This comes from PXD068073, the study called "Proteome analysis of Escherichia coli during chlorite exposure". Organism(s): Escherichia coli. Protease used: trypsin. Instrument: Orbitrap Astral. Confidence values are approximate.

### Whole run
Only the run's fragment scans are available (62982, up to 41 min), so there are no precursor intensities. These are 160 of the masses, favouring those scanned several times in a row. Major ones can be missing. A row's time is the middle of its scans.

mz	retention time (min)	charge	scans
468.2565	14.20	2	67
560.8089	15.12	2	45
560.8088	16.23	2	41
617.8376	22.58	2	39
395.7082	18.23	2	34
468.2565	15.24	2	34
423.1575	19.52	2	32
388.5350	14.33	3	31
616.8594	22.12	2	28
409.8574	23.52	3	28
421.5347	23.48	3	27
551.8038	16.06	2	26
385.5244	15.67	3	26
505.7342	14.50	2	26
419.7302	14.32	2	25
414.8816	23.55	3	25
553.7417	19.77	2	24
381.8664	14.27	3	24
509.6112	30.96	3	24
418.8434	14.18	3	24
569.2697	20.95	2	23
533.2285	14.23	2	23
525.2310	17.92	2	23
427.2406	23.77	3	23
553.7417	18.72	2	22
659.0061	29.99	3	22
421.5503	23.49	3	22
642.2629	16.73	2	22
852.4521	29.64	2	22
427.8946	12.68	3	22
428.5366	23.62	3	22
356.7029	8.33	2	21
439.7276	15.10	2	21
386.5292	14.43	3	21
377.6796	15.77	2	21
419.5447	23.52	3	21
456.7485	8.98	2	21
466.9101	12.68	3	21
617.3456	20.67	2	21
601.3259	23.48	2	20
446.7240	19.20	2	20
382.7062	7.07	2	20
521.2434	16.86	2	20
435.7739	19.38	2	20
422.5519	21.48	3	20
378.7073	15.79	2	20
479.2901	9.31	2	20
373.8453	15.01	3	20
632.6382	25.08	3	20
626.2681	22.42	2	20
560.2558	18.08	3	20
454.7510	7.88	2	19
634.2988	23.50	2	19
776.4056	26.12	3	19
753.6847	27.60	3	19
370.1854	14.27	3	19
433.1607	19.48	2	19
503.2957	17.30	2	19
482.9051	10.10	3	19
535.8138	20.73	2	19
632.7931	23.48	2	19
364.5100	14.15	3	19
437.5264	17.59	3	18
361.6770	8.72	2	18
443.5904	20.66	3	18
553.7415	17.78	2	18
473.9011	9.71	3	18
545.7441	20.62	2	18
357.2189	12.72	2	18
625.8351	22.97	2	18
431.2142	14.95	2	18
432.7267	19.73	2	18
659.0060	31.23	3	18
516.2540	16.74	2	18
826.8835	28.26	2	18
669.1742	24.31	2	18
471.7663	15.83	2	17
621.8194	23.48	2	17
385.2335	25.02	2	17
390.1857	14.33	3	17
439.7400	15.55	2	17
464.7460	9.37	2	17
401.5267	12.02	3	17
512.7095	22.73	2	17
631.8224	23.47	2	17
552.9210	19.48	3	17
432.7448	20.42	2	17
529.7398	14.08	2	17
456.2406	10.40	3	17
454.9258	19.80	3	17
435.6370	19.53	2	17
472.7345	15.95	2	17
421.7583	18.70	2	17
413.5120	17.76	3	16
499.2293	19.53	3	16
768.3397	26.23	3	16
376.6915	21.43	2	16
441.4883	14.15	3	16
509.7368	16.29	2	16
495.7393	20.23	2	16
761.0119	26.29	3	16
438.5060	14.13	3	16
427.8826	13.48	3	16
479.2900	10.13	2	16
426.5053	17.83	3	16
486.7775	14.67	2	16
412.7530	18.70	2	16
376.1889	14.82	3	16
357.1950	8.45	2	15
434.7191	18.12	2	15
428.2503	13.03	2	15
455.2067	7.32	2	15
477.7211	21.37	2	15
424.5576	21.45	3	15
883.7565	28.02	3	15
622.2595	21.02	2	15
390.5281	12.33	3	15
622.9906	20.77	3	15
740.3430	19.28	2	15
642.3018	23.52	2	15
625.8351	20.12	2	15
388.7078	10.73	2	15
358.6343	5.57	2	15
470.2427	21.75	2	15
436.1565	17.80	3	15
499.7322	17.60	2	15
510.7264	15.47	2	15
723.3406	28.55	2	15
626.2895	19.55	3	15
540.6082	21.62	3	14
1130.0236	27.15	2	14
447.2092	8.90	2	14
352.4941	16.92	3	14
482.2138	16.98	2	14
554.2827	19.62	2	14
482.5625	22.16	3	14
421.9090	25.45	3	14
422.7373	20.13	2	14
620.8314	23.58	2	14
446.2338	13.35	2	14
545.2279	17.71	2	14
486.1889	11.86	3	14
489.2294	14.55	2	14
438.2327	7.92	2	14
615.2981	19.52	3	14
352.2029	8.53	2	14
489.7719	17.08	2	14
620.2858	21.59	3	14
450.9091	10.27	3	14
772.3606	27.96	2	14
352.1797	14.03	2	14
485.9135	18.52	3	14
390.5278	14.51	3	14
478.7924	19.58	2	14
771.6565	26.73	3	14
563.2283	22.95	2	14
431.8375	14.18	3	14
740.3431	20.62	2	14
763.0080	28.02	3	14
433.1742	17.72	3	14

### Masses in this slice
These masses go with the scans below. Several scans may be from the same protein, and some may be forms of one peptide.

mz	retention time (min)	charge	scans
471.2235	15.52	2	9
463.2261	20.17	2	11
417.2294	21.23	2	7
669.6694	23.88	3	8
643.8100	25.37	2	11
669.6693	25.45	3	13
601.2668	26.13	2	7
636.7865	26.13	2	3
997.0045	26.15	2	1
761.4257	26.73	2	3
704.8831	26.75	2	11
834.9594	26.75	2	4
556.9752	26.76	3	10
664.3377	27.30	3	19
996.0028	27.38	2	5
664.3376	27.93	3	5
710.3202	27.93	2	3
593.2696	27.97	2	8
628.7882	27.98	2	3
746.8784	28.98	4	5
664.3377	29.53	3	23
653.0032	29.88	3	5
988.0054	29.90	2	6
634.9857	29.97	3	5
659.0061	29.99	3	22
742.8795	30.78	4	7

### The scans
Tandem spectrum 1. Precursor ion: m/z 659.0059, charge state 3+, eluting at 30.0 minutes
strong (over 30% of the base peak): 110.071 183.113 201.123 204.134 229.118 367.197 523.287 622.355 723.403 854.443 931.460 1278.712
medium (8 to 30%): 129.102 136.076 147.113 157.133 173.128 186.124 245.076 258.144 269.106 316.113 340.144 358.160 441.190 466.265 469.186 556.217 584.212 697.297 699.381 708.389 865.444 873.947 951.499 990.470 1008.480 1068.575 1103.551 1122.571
Fragment assignments: y1 +K = 147.113, y2 +G = 204.134, y3 +Y = 367.197, y4 +V = 466.265, y5 +G = 523.287, y6 +V = 622.355, y7 +T = 723.403, y8 +M = 854.443, y10 +TL = 1068.575, y12 +PL = 1278.712, y13²⁺ +H = 708.389, y16²⁺ +EAM = 873.947, y17²⁺ +D = 931.460, b2 +LD = 229.118, b3 +E = 358.160, b6 +AMH = 697.297, b9 +PLT = 1008.480, y1-H2O = 129.102, y2-H2O = 186.124, y13-H2O²⁺ = 699.381, b9-H2O = 990.470, b10-H2O = 1103.551, a2 = 201.123, internal DE = 245.076, internal TVG = 258.144, internal MH = 269.106, internal DEA = 316.113, internal AMH = 340.144, internal EAMH = 469.186, H immonium = 110.071, Y immonium = 136.076
Candidate peptides:
1. LDEAMHPLTLMTVGVYGK: 0.99
Source protein: Protein-methionine-sulfoxide reductase catalytic subunit MsrP (msrP, P76342)

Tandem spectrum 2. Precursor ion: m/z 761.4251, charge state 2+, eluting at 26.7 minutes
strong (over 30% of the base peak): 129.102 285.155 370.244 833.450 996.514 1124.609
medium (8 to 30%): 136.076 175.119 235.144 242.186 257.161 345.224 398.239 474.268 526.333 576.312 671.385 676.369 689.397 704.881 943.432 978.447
Fragment assignments: y1 +R = 175.119, y3 +GL = 345.224, y4 +E = 474.268, y7 +PYV = 833.450, y8 +Y = 996.514, y9 +K = 1124.609, y12²⁺ +GGL = 676.369, y13²⁺ +G = 704.881, b4 = 285.155, b5 +L = 398.239, b6 +K = 526.333, b7 +Y = 689.397, b7-H2O = 671.385, a4 = 257.161, a5 = 370.244, internal LK = 242.186, Y immonium = 136.076
Candidate peptides:
1. IGGGLKYPYVEGLR: 0.99
Source protein: Protein-methionine-sulfoxide reductase catalytic subunit MsrP (msrP, P76342)

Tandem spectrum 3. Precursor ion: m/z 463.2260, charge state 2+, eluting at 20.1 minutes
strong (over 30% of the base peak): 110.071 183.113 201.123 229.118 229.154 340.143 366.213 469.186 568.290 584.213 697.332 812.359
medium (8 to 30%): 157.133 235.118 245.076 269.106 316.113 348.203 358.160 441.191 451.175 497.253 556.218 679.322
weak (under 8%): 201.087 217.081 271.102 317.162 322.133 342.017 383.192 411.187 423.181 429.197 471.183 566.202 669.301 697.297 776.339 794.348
Compared with scan 1, this peptide measures about 1049.56 Da lighter. Recurring here: scan 1's b2, b3 and b6. Moved by the same mass: that scan's y12 to 229.154 (y2 here).
Fragment assignments: y2 +PL = 229.154, y3 +H = 366.213, y4 +M = 497.253, y5 +A = 568.290, y6 +E = 697.332, y7 +D = 812.359, b2 +LD = 229.118, b3 +E = 358.160, b4 +A = 429.197, b6 +MH = 697.297, b7 +P = 794.348, y3-H2O = 348.203, y6-H2O = 679.322, b4-H2O = 411.187, b6-H2O²⁺ = 340.143, b7-H2O = 776.339, a2 = 201.123, a6 = 669.301, internal EA = 201.087, internal DE-CO = 217.081, internal HP = 235.118, internal DE = 245.076, internal MH = 269.106, internal DEA = 316.113, internal EAMH = 469.186, H immonium = 110.071
Candidate peptides:
1. LDEAMHPL: 0.99
Source protein: Protein-methionine-sulfoxide reductase catalytic subunit MsrP (msrP, P76342)

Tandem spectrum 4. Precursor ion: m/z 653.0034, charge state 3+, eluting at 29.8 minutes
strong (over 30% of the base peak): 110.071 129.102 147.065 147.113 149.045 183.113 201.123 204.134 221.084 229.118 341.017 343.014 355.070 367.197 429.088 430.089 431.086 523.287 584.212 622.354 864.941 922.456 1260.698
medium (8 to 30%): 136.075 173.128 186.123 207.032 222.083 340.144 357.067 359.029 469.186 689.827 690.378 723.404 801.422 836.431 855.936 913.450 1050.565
Fragment assignments: nothing assigned
Candidate peptides: no confident match

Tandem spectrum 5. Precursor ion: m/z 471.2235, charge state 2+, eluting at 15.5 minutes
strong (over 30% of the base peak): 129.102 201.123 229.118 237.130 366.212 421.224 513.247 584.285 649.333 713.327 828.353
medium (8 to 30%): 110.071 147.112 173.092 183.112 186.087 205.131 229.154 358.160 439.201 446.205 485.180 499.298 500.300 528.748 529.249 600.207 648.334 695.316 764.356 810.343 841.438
Compared with scan 3, the neutral mass is about 16.00 Da heavier. Recurring here: that scan's b2, b3, y2 and y3. Shifted by that mass: scan 3's b7 to 810.343, y4 to 513.247, y5 to 584.285, y6 to 713.327, y7 to 828.353.
Fragment assignments: y2 +PL = 229.154, y3 +H = 366.212, y4 +M[+15.9949] = 513.247, y5 +A = 584.285, y6 +E = 713.327, y7 +D = 828.353, b2 +LD = 229.118, b3 +E = 358.160, b7 = 810.343, y6-CH4SO = 649.333, y6-H2O = 695.316, y7-CH4SO = 764.356, a2 = 201.123, internal EAM[+15.9949]H = 485.180, H immonium = 110.071
Candidate peptides:
1. LDEAM[+15.9949]HPL: 0.99
Source protein: Protein-methionine-sulfoxide reductase catalytic subunit MsrP (msrP, P76342)

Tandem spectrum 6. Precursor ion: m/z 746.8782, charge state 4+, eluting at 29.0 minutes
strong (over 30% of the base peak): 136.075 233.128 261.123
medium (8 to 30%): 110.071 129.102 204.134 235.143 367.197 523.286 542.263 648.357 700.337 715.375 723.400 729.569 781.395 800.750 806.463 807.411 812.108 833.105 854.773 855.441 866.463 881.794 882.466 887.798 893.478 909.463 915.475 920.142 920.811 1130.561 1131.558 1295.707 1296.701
Relative to scan 1, this peptide measures about 1009.49 Da heavier. Recurring here: scan 1's y2, y3, y5 and y7.
Fragment assignments: y2 +GK = 204.134, y3 +Y = 367.197, y5 +GV = 523.286, y7 +TV = 723.400, b2 +YP = 261.123, b19²⁺ = 1131.558, y1-H2O = 129.102, y14-NH3²⁺ = 781.395, a2 = 233.128, H immonium = 110.071, Y immonium = 136.075
Candidate peptides:
1. YPYVEGLRLDEAM[+15.9949]HPLTLM[+15.9949]TVGVYGK: 0.60
2. something unlisted: 0.40
Source protein: Protein-methionine-sulfoxide reductase catalytic subunit MsrP (msrP, P76342), if the peptide is right

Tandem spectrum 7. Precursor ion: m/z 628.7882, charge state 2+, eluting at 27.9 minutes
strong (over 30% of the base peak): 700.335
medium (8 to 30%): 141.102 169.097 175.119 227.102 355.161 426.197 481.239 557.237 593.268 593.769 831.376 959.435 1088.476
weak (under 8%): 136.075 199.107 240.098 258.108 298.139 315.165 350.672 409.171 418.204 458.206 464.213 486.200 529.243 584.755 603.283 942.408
Fragment assignments: y1 +R = 175.119, y3 +QD = 418.204, y5 +GQ = 603.283, y6 +P = 700.335, y6²⁺ = 350.672, y7 +M = 831.376, y8 +Q = 959.435, y9 +E = 1088.476, y10²⁺ +P = 593.268, b2 +AP = 169.097, b3 +E = 298.139, b4 +Q = 426.197, b5 +M = 557.237, y8-NH3 = 942.408, y10-NH3²⁺ = 584.755, b4-NH3 = 409.171, a2 = 141.102, a5 = 529.243, internal PE-CO = 199.107, internal PE = 227.102, internal EQ-H2O = 240.098, internal EQ = 258.108, internal PEQ = 355.161, internal PEQM = 486.200, y10²⁺ isotope = 593.769
Candidate peptides:
1. APEQMPGQQDR: 0.99
Source protein: Protein-methionine-sulfoxide reductase catalytic subunit MsrP (msrP, P76342)

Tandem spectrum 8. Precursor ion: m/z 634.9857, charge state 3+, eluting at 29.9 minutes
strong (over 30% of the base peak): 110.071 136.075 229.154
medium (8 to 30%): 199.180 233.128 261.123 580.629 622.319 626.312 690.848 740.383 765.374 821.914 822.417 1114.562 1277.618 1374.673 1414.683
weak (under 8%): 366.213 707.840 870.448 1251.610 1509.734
Fragment assignments: y2 +PL = 229.154, y3 +H = 366.213, y12²⁺ = 690.848, y13²⁺ +V = 740.383, y14²⁺ +Y = 821.914, y15²⁺ +P = 870.448, y15³⁺ = 580.629, b2 +YP = 261.123, a2 = 233.128, H immonium = 110.071, Y immonium = 136.075, y14²⁺ isotope = 822.417
Candidate peptides:
1. YPYVEGLRLDEAMHPL: 0.90
Source protein: Protein-methionine-sulfoxide reductase catalytic subunit MsrP (msrP, P76342)

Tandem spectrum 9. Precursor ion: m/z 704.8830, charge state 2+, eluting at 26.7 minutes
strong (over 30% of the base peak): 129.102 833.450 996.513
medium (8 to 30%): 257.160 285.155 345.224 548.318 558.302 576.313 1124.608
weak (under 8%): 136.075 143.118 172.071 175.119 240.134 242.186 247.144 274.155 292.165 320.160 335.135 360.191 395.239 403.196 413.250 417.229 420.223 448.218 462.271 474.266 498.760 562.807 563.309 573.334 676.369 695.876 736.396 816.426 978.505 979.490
Against scan 2, this peptide measures about 113.08 Da lighter. The peaks in common include scan 2's y1, y3, y4, y7, y8, y9 and y12²⁺. Shifted by that mass: scan 2's b4 to 172.071 (b3 here), b5 to 285.155 (b4 here), b6 to 413.250 (b5 here), b7 to 576.313 (b6 here).
Fragment assignments: y1 +R = 175.119, y3 +GL = 345.224, y4 +E = 474.266, y5 +V = 573.334, y6 +Y = 736.396, y7 +P = 833.450, y7²⁺ = 417.229, y8 +Y = 996.513, y8²⁺ = 498.760, y9 +K = 1124.608, y9²⁺ = 562.807, y12²⁺ +GGL = 676.369, b3 +GGG = 172.071, b4 +L = 285.155, b5 +K = 413.250, b6 +Y = 576.313, y6-NH3²⁺ = 360.191, y7-NH3 = 816.426, y8-H2O = 978.505, y8-NH3 = 979.490, b5-H2O = 395.239, b6-H2O = 558.302, a4 = 257.160, a6 = 548.318, p-H2O²⁺ = 695.876, internal LK = 242.186, internal KY = 292.165, internal GLKY = 462.271, Y immonium = 136.075, y9²⁺ isotope = 563.309
Candidate peptides:
1. GGGLKYPYVEGLR: 0.99
Source protein: Protein-methionine-sulfoxide reductase catalytic subunit MsrP (msrP, P76342)

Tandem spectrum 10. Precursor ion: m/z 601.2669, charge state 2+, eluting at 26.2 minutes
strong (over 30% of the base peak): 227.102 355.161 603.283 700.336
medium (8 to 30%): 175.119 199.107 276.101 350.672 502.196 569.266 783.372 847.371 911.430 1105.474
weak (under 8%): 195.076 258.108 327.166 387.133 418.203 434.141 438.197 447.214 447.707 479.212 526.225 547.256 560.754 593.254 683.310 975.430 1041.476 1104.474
Relative to scan 7, this peptide measures about 55.04 Da lighter. Shared peaks include that scan's y1, y3, y5, y6 and y6²⁺. Shifted by that mass: that scan's b5 to 502.196 (b4 here).
Fragment assignments: y1 +R = 175.119, y3 +QD = 418.203, y5 +GQ = 603.283, y6 +P = 700.336, y6²⁺ = 350.672, y7 +M[+15.9949] = 847.371, y8 +Q = 975.430, y9 +E = 1104.474, b2 +PE = 227.102, b3 +Q = 355.161, b4 +M[+15.9949] = 502.196, y6-NH3 = 683.310, y7-CH4SO = 783.372, y8-CH4SO = 911.430, y8-H2O²⁺ = 479.212, b4-CH4SO = 438.197, a2 = 199.107, a3 = 327.166, p-CH4SO²⁺ = 569.266, internal EQ = 258.108, internal QM[+15.9949] = 276.101, internal PGQQD = 526.225
Candidate peptides:
1. PEQM[+15.9949]PGQQDR: 0.99
Source protein: Protein-methionine-sulfoxide reductase catalytic subunit MsrP (msrP, P76342)

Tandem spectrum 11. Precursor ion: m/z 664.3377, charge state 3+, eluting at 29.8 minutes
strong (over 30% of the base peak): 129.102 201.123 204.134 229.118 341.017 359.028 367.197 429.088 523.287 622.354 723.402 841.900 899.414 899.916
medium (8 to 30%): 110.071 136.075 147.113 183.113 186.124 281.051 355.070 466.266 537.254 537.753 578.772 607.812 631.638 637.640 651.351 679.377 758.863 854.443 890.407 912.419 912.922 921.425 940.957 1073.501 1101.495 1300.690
Relative to scan 1, this peptide measures about 16.00 Da heavier. Recurring here: scan 1's y1, y2, y3, y4, y5, y6, y7 and y8.
Fragment assignments: y1 +K = 147.113, y2 +G = 204.134, y3 +Y = 367.197, y4 +V = 466.266, y5 +G = 523.287, y6 +V = 622.354, y7 +T = 723.402, y8 +M = 854.443, b2 +LD = 229.118, y1-H2O = 129.102, y2-H2O = 186.124, a2 = 201.123, H immonium = 110.071, Y immonium = 136.075
Candidate peptides:
1. LDEAM[+15.9949]HPLTLMTVGVYGK: 0.95
Source protein: Protein-methionine-sulfoxide reductase catalytic subunit MsrP (msrP, P76342)

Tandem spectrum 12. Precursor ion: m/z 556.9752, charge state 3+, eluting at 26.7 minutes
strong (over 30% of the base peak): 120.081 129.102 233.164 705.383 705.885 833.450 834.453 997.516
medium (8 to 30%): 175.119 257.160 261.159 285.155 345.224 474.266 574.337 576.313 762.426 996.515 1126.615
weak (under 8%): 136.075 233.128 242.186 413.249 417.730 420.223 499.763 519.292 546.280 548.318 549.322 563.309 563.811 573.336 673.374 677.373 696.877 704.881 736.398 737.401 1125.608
Compared with scan 2, the neutral mass is about 147.07 Da heavier. Recurring here: scan 2's y1, y3, y4, y7, y8 and y13²⁺.
Fragment assignments: y1 +R = 175.119, y3 +GL = 345.224, y4 +E = 474.266, y5 +V = 573.336, y6 +Y = 736.398, y7 +P = 833.450, y8 +Y = 996.515, y13²⁺ = 704.881, b2 +FI = 261.159, a2 = 233.164, internal LK = 242.186, internal IGGG = 285.155, F immonium = 120.081, Y immonium = 136.075
Candidate peptides:
1. FIGGGLKYPYVEGLR: 0.99
Source protein: Protein-methionine-sulfoxide reductase catalytic subunit MsrP (msrP, P76342)

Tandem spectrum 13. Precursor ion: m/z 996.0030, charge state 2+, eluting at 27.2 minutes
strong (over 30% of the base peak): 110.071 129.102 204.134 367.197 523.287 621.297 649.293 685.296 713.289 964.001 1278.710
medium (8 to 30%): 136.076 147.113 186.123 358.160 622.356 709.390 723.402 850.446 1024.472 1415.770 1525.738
The same neutral mass as scan 11, in a different charge state, but 3 min earlier. The peaks in common include scan 11's y1, y2, y3, y5, y6 and y7.
Fragment assignments: y1 +K = 147.113, y2 +G = 204.134, y3 +Y = 367.197, y5 +GV = 523.287, y6 +V = 622.356, y7 +T = 723.402, y12 = 1278.710, y13 +H = 1415.770, b3 +LDE = 358.160, b6 +AM[+15.9949]H = 713.289, b9 +PLT = 1024.472, b14 = 1525.738, y1-H2O = 129.102, y2-H2O = 186.123, b6-CH4SO = 649.293, a6 = 685.296, p-CH4SO²⁺ = 964.001, H immonium = 110.071, Y immonium = 136.076
Candidate peptides:
1. LDEAM[+15.9949]HPLTLMTVGVYGK: 0.99
Source protein: Protein-methionine-sulfoxide reductase catalytic subunit MsrP (msrP, P76342)

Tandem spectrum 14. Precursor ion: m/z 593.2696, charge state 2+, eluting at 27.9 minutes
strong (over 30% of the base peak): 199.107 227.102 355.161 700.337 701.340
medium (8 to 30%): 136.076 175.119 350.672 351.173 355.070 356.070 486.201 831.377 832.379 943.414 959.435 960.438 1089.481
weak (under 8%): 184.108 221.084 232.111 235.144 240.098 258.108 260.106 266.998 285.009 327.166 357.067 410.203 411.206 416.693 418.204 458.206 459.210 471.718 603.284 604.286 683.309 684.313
Relative to scan 10, the neutral mass is about 15.99 Da lighter. Recurring here: scan 10's b2, b3, y1, y3, y5, y6 and y6²⁺. Shifted by that mass: scan 10's b4 to 486.201, y7 to 831.377, y8 to 959.435.
Fragment assignments: y1 +R = 175.119, y3 +QD = 418.204, y5 +GQ = 603.284, y6 +P = 700.337, y6²⁺ = 350.672, y7 +M = 831.377, y8 +Q = 959.435, b2 +PE = 227.102, b3 +Q = 355.161, b4 +M = 486.201, y6-NH3 = 683.309, a2 = 199.107, a3 = 327.166, a4 = 458.206, internal QM-CO = 232.111, internal EQ-H2O = 240.098, internal EQ = 258.108, internal QM = 260.106
Candidate peptides:
1. PEQMPGQQDR: 0.99
Source protein: Protein-methionine-sulfoxide reductase catalytic subunit MsrP (msrP, P76342)

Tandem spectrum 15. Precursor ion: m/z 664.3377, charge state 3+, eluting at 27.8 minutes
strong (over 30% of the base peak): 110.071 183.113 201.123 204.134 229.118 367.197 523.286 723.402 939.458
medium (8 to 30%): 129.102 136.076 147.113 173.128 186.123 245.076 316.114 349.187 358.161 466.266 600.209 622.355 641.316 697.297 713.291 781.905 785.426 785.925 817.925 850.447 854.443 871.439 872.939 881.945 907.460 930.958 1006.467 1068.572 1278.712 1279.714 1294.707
Same precursor as scan 11, but 2 min earlier. Shared peaks include that scan's y1, y2, y3, y4, y5, y6, y7 and y8.
Fragment assignments: y1 +K = 147.113, y2 +G = 204.134, y3 +Y = 367.197, y4 +V = 466.266, y5 +G = 523.286, y6 +V = 622.355, y7 +T = 723.402, y8 +M = 854.443, y10 +TL = 1068.572, y12 +PL = 1278.712, y14²⁺ +M[+15.9949]H = 781.905, y16²⁺ +EA = 881.945, y17²⁺ +D = 939.458, b2 +LD = 229.118, b3 +E = 358.161, b6 +AM[+15.9949]H = 713.291, y1-H2O = 129.102, y2-H2O = 186.123, y3-H2O = 349.187, y16-H2O²⁺ = 872.939, y17-CH4SO²⁺ = 907.460, b9-H2O = 1006.467, a2 = 201.123, internal DE = 245.076, internal DEA = 316.114, H immonium = 110.071, Y immonium = 136.076, y12 isotope = 1279.714
Candidate peptides:
1. LDEAM[+15.9949]HPLTLMTVGVYGK: 0.95
Source protein: Protein-methionine-sulfoxide reductase catalytic subunit MsrP (msrP, P76342)

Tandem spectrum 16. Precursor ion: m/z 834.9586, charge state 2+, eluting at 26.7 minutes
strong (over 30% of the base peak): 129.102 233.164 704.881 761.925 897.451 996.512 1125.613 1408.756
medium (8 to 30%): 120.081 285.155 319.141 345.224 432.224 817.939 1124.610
The same neutral mass as scan 12, at another charge and at about the same time. Recurring here: scan 12's y3, y8 and y13²⁺.
Fragment assignments: y3 +GLR = 345.224, y8 = 996.512, y9 +K = 1124.610, y13 = 1408.756, y13²⁺ = 704.881, b5 = 432.224, a2 = 233.164, internal IGGG = 285.155, F immonium = 120.081, y9 isotope = 1125.613
Candidate peptides:
1. FIGGGLKYPYVEGLR: 0.90
Source protein: Protein-methionine-sulfoxide reductase catalytic subunit MsrP (msrP, P76342)

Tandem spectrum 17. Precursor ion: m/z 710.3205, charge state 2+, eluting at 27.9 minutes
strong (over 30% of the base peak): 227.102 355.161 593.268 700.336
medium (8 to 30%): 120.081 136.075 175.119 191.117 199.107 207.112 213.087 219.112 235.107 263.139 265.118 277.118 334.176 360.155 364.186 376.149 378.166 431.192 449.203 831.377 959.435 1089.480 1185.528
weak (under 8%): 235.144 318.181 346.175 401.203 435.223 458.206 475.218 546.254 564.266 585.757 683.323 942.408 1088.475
Compared with scan 7, this peptide measures about 163.06 Da heavier. Recurring here: scan 7's y1, y6, y7, y8, y9 and y10²⁺.
Fragment assignments: y1 +R = 175.119, y6 = 700.336, y7 +M = 831.377, y8 +Q = 959.435, y9 +E = 1088.475, y10 +P = 1185.528, y10²⁺ = 593.268, b2 +YA = 235.107, y8-NH3 = 942.408, a2 = 207.112, internal PE-CO = 199.107, internal PE = 227.102, internal PEQ = 355.161, Y immonium = 136.075
Candidate peptides:
1. YAPEQMPGQQDR: 0.99
Source protein: Protein-methionine-sulfoxide reductase catalytic subunit MsrP (msrP, P76342)

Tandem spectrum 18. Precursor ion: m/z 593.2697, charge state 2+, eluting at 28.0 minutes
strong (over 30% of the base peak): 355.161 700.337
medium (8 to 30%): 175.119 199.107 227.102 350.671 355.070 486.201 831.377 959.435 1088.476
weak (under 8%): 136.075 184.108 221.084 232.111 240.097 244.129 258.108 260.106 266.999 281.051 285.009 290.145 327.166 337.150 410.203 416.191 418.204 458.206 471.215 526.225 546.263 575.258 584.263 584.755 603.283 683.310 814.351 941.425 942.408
The same precursor as scan 14 and at about the same time. Recurring here: scan 14's b4, y1, y3, y5, y6, y6²⁺, y7 and y8.
Fragment assignments: y1 +R = 175.119, y2 +D = 290.145, y3 +Q = 418.204, y4 +Q = 546.263, y5 +G = 603.283, y6 +P = 700.337, y6²⁺ = 350.671, y7 +M = 831.377, y7²⁺ = 416.191, y8 +Q = 959.435, y9 +E = 1088.476, b2 +PE = 227.102, b3 +Q = 355.161, b4 +M = 486.201, y6-NH3 = 683.310, y7-NH3 = 814.351, y8-H2O = 941.425, y8-NH3 = 942.408, y8-H2O²⁺ = 471.215, b3-H2O = 337.150, a2 = 199.107, a3 = 327.166, a4 = 458.206, p-H2O²⁺ = 584.263, p-NH3²⁺ = 584.755, internal QM-CO = 232.111, internal EQ-H2O = 240.097, internal EQ = 258.108, internal QM = 260.106, internal PGQQD = 526.225
Candidate peptides:
1. PEQMPGQQDR: 0.99
Source protein: Protein-methionine-sulfoxide reductase catalytic subunit MsrP (msrP, P76342)

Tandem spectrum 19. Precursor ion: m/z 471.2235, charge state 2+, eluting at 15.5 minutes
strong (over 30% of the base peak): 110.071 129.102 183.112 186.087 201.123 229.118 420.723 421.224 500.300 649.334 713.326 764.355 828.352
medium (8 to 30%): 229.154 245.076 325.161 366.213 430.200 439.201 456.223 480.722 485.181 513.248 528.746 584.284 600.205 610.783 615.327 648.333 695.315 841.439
The same precursor as scan 5 and at about the same time. The peaks in common include that scan's b2, y2, y3, y4, y5, y6 and y7.
Fragment assignments: y2 +PL = 229.154, y3 +H = 366.213, y4 +M[+15.9949] = 513.248, y5 +A = 584.284, y6 +E = 713.326, y7 +D = 828.352, b2 +LD = 229.118, y6-H2O = 695.315, y7-CH4SO = 764.355, a2 = 201.123, internal DE = 245.076, internal EAM[+15.9949]H = 485.181, H immonium = 110.071
Candidate peptides:
1. LDEAM[+15.9949]HPL: 0.99
Source protein: Protein-methionine-sulfoxide reductase catalytic subunit MsrP (msrP, P76342)

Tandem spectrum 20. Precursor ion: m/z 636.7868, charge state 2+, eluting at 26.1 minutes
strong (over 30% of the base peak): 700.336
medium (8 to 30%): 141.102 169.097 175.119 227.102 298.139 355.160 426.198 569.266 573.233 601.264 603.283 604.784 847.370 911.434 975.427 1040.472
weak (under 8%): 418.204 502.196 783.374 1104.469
Compared with scan 7, the neutral mass is about 16.00 Da heavier. Recurring here: scan 7's b2, b3, b4, y1, y3, y5 and y6. Shifted by that mass, divided by the ion's charge: scan 7's b5 to 573.233, y7 to 847.370, y8 to 975.427, y9 to 1104.469, y10²⁺ to 601.264.
Fragment assignments: y1 +R = 175.119, y3 +QD = 418.204, y5 +GQ = 603.283, y6 +P = 700.336, y7 +M[+15.9949] = 847.370, y8 +Q = 975.427, y9 +E = 1104.469, y10²⁺ +P = 601.264, b2 +AP = 169.097, b3 +E = 298.139, b4 +Q = 426.198, b5 +M[+15.9949] = 573.233, y7-CH4SO = 783.374, y8-CH4SO = 911.434, y9-CH4SO = 1040.472, y10-CH4SO²⁺ = 569.266, a2 = 141.102, p-CH4SO²⁺ = 604.784, internal PE = 227.102, internal PEQ = 355.160, internal PEQM[+15.9949] = 502.196
Candidate peptides:
1. APEQM[+15.9949]PGQQDR: 0.99
Source protein: Protein-methionine-sulfoxide reductase catalytic subunit MsrP (msrP, P76342)

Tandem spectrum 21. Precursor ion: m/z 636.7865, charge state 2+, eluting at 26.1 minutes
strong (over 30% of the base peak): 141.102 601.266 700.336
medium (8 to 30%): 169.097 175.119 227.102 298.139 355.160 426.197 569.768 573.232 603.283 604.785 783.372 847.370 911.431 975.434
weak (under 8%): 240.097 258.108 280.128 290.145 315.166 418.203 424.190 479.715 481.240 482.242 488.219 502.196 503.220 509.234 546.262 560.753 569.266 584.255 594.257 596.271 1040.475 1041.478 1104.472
Same precursor as scan 20 and at about the same time. Shared peaks include scan 20's y1, y3, y5, y6, y7, y8, y9 and y10²⁺.
Fragment assignments: y1 +R = 175.119, y2 +D = 290.145, y3 +Q = 418.203, y4 +Q = 546.262, y5 +G = 603.283, y6 +P = 700.336, y7 +M[+15.9949] = 847.370, y7²⁺ = 424.190, y8 +Q = 975.434, y8²⁺ = 488.219, y9 +E = 1104.472, y10²⁺ +P = 601.266, b2 +AP = 169.097, b3 +E = 298.139, b4 +Q = 426.197, b5 +M[+15.9949] = 573.232, y7-CH4SO = 783.372, y8-CH4SO = 911.431, y9-CH4SO = 1040.475, y10-CH4SO²⁺ = 569.266, b3-H2O = 280.128, b5-CH4SO = 509.234, a2 = 141.102, p-CH4SO²⁺ = 604.785, internal PE = 227.102, internal EQ-H2O = 240.097, internal EQ = 258.108, internal PEQ = 355.160, internal PEQM[+15.9949] = 502.196, y9-CH4SO isotope = 1041.478
Candidate peptides:
1. APEQM[+15.9949]PGQQDR: 0.99
Source protein: Protein-methionine-sulfoxide reductase catalytic subunit MsrP (msrP, P76342)

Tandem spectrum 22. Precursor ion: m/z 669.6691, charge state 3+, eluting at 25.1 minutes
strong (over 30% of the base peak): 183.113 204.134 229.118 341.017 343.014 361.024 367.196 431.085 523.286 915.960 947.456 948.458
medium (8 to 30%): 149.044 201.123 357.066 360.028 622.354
Against scan 13, the neutral mass is about 15.99 Da heavier. The peaks in common include that scan's y2, y3, y5 and y6.
Fragment assignments: y2 +GK = 204.134, y3 +Y = 367.196, y5 +GV = 523.286, y6 +V = 622.354, y17²⁺ = 947.456, b2 +LD = 229.118, a2 = 201.123
Candidate peptides:
1. LDEAM[+15.9949]HPLTLM[+15.9949]TVGVYGK: 0.90
Source protein: Protein-methionine-sulfoxide reductase catalytic subunit MsrP (msrP, P76342)

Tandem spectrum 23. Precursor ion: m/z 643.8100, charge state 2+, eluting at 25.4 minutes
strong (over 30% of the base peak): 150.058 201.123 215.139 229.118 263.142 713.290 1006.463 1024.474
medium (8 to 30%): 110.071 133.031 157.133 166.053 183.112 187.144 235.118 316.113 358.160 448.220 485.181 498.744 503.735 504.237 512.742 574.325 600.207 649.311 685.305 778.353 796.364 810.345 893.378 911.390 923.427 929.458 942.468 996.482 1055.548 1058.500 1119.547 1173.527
Compared with scan 5, this peptide measures about 345.17 Da heavier. Shared peaks include that scan's b2, b3 and b7. Shifted by that mass: that scan's y2 to 574.325 (y5 here), y5 to 929.458 (y8 here), y6 to 1058.500 (y9 here), y7 to 1173.527 (y10 here).
Fragment assignments: y1 +M = 150.058, y2 +L = 263.142, y5 +PLT = 574.325, y8 +AM[+15.9949]H = 929.458, y9 +E = 1058.500, y10 +D = 1173.527, b2 +LD = 229.118, b3 +E = 358.160, b6 +AM[+15.9949]H = 713.290, b7 +P = 810.345, b8 +L = 923.427, b9 +T = 1024.474, b9²⁺ = 512.742, b9-H2O = 1006.463, b9-H2O²⁺ = 503.735, b10-H2O = 1119.547, a2 = 201.123, a9 = 996.482, internal LT-CO = 187.144, internal LT = 215.139, internal HP = 235.118, internal DEA = 316.113, internal EAM[+15.9949]H = 485.181, H immonium = 110.071
Candidate peptides:
1. LDEAM[+15.9949]HPLTLM: 0.98
Source protein: Protein-methionine-sulfoxide reductase catalytic subunit MsrP (msrP, P76342)

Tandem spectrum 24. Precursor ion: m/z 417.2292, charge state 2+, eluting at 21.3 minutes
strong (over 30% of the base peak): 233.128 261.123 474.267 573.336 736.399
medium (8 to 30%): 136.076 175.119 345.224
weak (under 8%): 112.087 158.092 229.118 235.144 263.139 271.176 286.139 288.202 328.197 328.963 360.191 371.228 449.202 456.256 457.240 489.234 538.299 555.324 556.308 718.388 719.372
Against scan 9, this peptide measures about 575.31 Da lighter. The peaks in common include that scan's y1, y3, y4, y5 and y6.
Fragment assignments: y1 +R = 175.119, y2 +L = 288.202, y3 +G = 345.224, y4 +E = 474.267, y5 +V = 573.336, y6 +Y = 736.399, b2 +PY = 261.123, b3 +V = 360.191, b4 +E = 489.234, y1-NH3 = 158.092, y2-NH3 = 271.176, y3-NH3 = 328.197, y4-H2O = 456.256, y4-NH3 = 457.240, y5-H2O = 555.324, y5-NH3 = 556.308, y6-H2O = 718.388, y6-NH3 = 719.372, a2 = 233.128, internal VE = 229.118, internal YV-CO = 235.144, internal YV = 263.139, internal VEG = 286.139, internal YVEG = 449.202, R-NH3 immonium = 112.087, Y immonium = 136.076
Candidate peptides:
1. PYVEGLR: 0.99
Source protein: Protein-methionine-sulfoxide reductase catalytic subunit MsrP (msrP, P76342)

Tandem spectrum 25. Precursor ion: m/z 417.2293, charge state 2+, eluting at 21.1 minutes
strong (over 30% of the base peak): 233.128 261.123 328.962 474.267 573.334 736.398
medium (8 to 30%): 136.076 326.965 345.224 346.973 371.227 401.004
Same precursor as scan 24 and at about the same time. Recurring here: scan 24's b2, y3, y4, y5 and y6.
Fragment assignments: y3 +GLR = 345.224, y4 +E = 474.267, y5 +V = 573.334, y6 +Y = 736.398, b2 +PY = 261.123, a2 = 233.128, Y immonium = 136.076
Candidate peptides:
1. PYVEGLR: 0.99
Source protein: Protein-methionine-sulfoxide reductase catalytic subunit MsrP (msrP, P76342)

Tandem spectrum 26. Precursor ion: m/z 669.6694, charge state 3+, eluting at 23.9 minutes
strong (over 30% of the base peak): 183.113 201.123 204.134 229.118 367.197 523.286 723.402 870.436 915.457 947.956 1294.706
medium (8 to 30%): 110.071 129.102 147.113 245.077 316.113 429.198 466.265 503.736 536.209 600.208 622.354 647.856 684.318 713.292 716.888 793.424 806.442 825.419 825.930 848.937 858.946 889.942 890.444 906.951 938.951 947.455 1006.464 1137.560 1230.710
Same precursor as scan 22. Recurring here: scan 22's b2, y2, y3, y5, y6 and y17²⁺.
Fragment assignments: y1 +K = 147.113, y2 +G = 204.134, y3 +Y = 367.197, y4 +V = 466.265, y5 +G = 523.286, y6 +V = 622.354, y7 +T = 723.402, y8 +M[+15.9949] = 870.436, y12 = 1294.706, y12²⁺ = 647.856, y15²⁺ +AM[+15.9949]H = 825.419, y16²⁺ +E = 889.942, y17²⁺ +D = 947.455, b2 +LD = 229.118, b4 +EA = 429.198, b6 +M[+15.9949]H = 713.292, b10 = 1137.560, y1-H2O = 129.102, y8-CH4SO = 806.442, y12-CH4SO = 1230.710, y15-CH4SO²⁺ = 793.424, y17-CH4SO²⁺ = 915.457, y17-NH3²⁺ = 938.951, b9-H2O = 1006.464, b9-H2O²⁺ = 503.736, b12-H2O²⁺ = 684.318, a2 = 201.123, internal DE = 245.077, internal DEA = 316.113, H immonium = 110.071, y16²⁺ isotope = 890.444, y17²⁺ isotope = 947.956
Candidate peptides:
1. LDEAM[+15.9949]HPLTLM[+15.9949]TVGVYGK: 0.98
Source protein: Protein-methionine-sulfoxide reductase catalytic subunit MsrP (msrP, P76342)

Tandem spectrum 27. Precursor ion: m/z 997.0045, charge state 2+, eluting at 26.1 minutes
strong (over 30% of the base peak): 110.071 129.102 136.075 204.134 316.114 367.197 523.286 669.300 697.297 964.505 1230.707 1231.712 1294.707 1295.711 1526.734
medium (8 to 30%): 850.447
Fragment assignments: y2 +GK = 204.134, y3 +Y = 367.197, y5 +GV = 523.286, y12 = 1294.707, b6 = 697.297, y1-H2O = 129.102, y12-CH4SO = 1230.707, a6 = 669.300, internal DEA = 316.114, H immonium = 110.071, Y immonium = 136.075, y12-CH4SO isotope = 1231.712, y12 isotope = 1295.711
Candidate peptides:
1. LDEAMHPLTLM[+15.9949]TVGVYGK isolated at M+2: 0.60
2. something unlisted: 0.40
Source protein: Protein-methionine-sulfoxide reductase catalytic subunit MsrP (msrP, P76342), if the peptide is right

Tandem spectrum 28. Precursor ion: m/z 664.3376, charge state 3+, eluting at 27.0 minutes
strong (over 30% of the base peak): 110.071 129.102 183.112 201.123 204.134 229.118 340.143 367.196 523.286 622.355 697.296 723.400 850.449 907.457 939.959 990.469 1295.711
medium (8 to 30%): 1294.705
Same precursor as scan 11, but 3 min earlier. A modification may sit on another residue here, which would move the fragments between the two sites. Recurring here: scan 11's b2, y2, y3, y5, y6 and y7.
Fragment assignments: y2 +GK = 204.134, y3 +Y = 367.196, y5 +GV = 523.286, y6 +V = 622.355, y7 +T = 723.400, y12 = 1294.705, b2 +LD = 229.118, b6 = 697.296, y1-H2O = 129.102, b6-H2O²⁺ = 340.143, b9-H2O = 990.469, a2 = 201.123, H immonium = 110.071, y12 isotope = 1295.711
Candidate peptides:
1. LDEAMHPLTLM[+15.9949]TVGVYGK: 0.90
Source protein: Protein-methionine-sulfoxide reductase catalytic subunit MsrP (msrP, P76342)

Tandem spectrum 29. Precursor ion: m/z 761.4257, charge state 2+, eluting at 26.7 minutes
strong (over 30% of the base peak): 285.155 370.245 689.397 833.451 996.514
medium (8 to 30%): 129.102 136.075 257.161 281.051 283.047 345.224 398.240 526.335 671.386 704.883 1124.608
Same precursor as scan 2 and at about the same time. Recurring here: scan 2's b5, b6, b7, y3, y7, y8, y9 and y13²⁺.
Fragment assignments: y3 +GLR = 345.224, y7 = 833.451, y8 +Y = 996.514, y9 +K = 1124.608, y13²⁺ = 704.883, b4 = 285.155, b5 +L = 398.240, b6 +K = 526.335, b7 +Y = 689.397, b7-H2O = 671.386, a4 = 257.161, a5 = 370.245, Y immonium = 136.075
Candidate peptides:
1. IGGGLKYPYVEGLR: 0.90
Source protein: Protein-methionine-sulfoxide reductase catalytic subunit MsrP (msrP, P76342)

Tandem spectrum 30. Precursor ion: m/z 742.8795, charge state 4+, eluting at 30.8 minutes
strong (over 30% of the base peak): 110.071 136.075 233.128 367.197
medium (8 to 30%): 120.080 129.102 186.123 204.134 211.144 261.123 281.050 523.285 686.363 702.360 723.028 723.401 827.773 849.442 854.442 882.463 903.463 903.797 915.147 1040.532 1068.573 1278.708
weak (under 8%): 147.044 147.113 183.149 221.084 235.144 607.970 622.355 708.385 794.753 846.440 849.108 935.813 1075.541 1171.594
Compared with scan 26, the neutral mass is about 961.50 Da heavier. Shared peaks include scan 26's y1, y2, y3, y5, y6 and y7.
Fragment assignments: y1 +K = 147.113, y2 +G = 204.134, y3 +Y = 367.197, y5 +GV = 523.285, y6 +V = 622.355, y7 +T = 723.401, y8 +M = 854.442, y10 +TL = 1068.573, y12 +PL = 1278.708, y13²⁺ +H = 708.385, y23³⁺ = 849.108, y24³⁺ +Y = 903.463, y25³⁺ +P = 935.813, b2 +YP = 261.123, y1-H2O = 129.102, y2-H2O = 186.123, a2 = 233.128, internal PL-CO = 183.149, internal PL = 211.144, H immonium = 110.071, Y immonium = 136.075, y23³⁺ isotope = 849.442, y24³⁺ isotope = 903.797
Candidate peptides:
1. YPYVEGLRLDEAM[+15.9949]HPLTLMTVGVYGK: 0.99
Source protein: Protein-methionine-sulfoxide reductase catalytic subunit MsrP (msrP, P76342)

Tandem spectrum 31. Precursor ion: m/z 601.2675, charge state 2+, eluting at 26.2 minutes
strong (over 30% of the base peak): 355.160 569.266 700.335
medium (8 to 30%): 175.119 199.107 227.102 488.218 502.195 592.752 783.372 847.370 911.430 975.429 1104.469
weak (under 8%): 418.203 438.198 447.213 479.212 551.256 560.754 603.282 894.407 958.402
The same precursor as scan 10 and at about the same time. The peaks in common include scan 10's b4, y1, y3, y5, y6, y7, y8 and y9.
Fragment assignments: y1 +R = 175.119, y3 +QD = 418.203, y5 +GQ = 603.282, y6 +P = 700.335, y7 +M[+15.9949] = 847.370, y8 +Q = 975.429, y8²⁺ = 488.218, y9 +E = 1104.469, b2 +PE = 227.102, b3 +Q = 355.160, b4 +M[+15.9949] = 502.195, y7-CH4SO = 783.372, y8-CH4SO = 911.430, y8-NH3 = 958.402, y8-H2O²⁺ = 479.212, b4-CH4SO = 438.198, a2 = 199.107, p-CH4SO²⁺ = 569.266, p-NH3²⁺ = 592.752
Candidate peptides:
1. PEQM[+15.9949]PGQQDR: 0.99
Source protein: Protein-methionine-sulfoxide reductase catalytic subunit MsrP (msrP, P76342)

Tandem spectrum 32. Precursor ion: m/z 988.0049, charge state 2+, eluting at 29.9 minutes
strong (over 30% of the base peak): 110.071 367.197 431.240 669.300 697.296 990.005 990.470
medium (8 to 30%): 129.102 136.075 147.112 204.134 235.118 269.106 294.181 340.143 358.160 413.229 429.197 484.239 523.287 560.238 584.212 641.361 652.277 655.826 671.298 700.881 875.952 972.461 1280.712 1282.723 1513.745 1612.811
The same neutral mass as scan 1, at another charge and at about the same time. Recurring here: that scan's b3, b6, y1, y2, y3 and y5.
Fragment assignments: y1 +K = 147.112, y2 +G = 204.134, y3 +Y = 367.197, y5 +GV = 523.287, b3 +LDE = 358.160, b4 +A = 429.197, b5 +M = 560.238, b6 +H = 697.296, y1-H2O = 129.102, b9-H2O = 990.470, a6 = 669.300, internal HP = 235.118, internal MH = 269.106, internal AMH = 340.143, H immonium = 110.071, Y immonium = 136.075
Candidate peptides:
1. LDEAMHPLTLMTVGVYGK: 0.90
Source protein: Protein-methionine-sulfoxide reductase catalytic subunit MsrP (msrP, P76342)

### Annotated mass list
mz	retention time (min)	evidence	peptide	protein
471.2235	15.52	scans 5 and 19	LDEAM[+15.9949]HPL	msrP
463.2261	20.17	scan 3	LDEAMHPL	msrP
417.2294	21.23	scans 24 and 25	PYVEGLR	msrP
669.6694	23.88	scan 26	LDEAM[+15.9949]HPLTLM[+15.9949]TVGVYGK	msrP
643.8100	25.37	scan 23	LDEAM[+15.9949]HPLTLM	msrP
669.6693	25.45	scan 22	LDEAM[+15.9949]HPLTLM[+15.9949]TVGVYGK	msrP
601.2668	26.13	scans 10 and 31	PEQM[+15.9949]PGQQDR	msrP
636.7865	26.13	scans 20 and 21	APEQM[+15.9949]PGQQDR	msrP
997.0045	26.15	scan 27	LDEAMHPLTLM[+15.9949]TVGVYGK isolated at M+2 (uncertain)	msrP, if the peptide is right
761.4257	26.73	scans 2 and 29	IGGGLKYPYVEGLR	msrP
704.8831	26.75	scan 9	GGGLKYPYVEGLR	msrP
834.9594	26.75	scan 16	FIGGGLKYPYVEGLR	msrP
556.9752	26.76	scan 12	FIGGGLKYPYVEGLR	msrP
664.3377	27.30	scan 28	LDEAMHPLTLM[+15.9949]TVGVYGK	msrP
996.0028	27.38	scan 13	LDEAM[+15.9949]HPLTLMTVGVYGK	msrP
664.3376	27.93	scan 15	LDEAM[+15.9949]HPLTLMTVGVYGK	msrP
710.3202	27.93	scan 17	YAPEQMPGQQDR	msrP
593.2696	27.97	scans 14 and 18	PEQMPGQQDR	msrP
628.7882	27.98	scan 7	APEQMPGQQDR	msrP
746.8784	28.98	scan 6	YPYVEGLRLDEAM[+15.9949]HPLTLM[+15.9949]TVGVYGK (uncertain)	msrP, if the peptide is right
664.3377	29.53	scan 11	LDEAM[+15.9949]HPLTLMTVGVYGK	msrP
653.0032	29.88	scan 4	unassigned	-
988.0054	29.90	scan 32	LDEAMHPLTLMTVGVYGK	msrP
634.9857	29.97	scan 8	YPYVEGLRLDEAMHPL	msrP
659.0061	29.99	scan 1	LDEAMHPLTLMTVGVYGK	msrP
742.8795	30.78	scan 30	YPYVEGLRLDEAM[+15.9949]HPLTLMTVGVYGK	msrP

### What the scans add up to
- Scans 1, 2, 3, 5, 7, 8, 9, 10, 11, 12, 13, 14, 15, 16, 17, 18, 19, 20, 21, 22, 23, 24, 25, 26, 28, 29, 30, 31 and 32: 12 peptides of Protein-methionine-sulfoxide reductase catalytic subunit MsrP (msrP, P76342). These scans cover residues 183-227 of its 334 residues. Scans 6 and 27 may belong here too.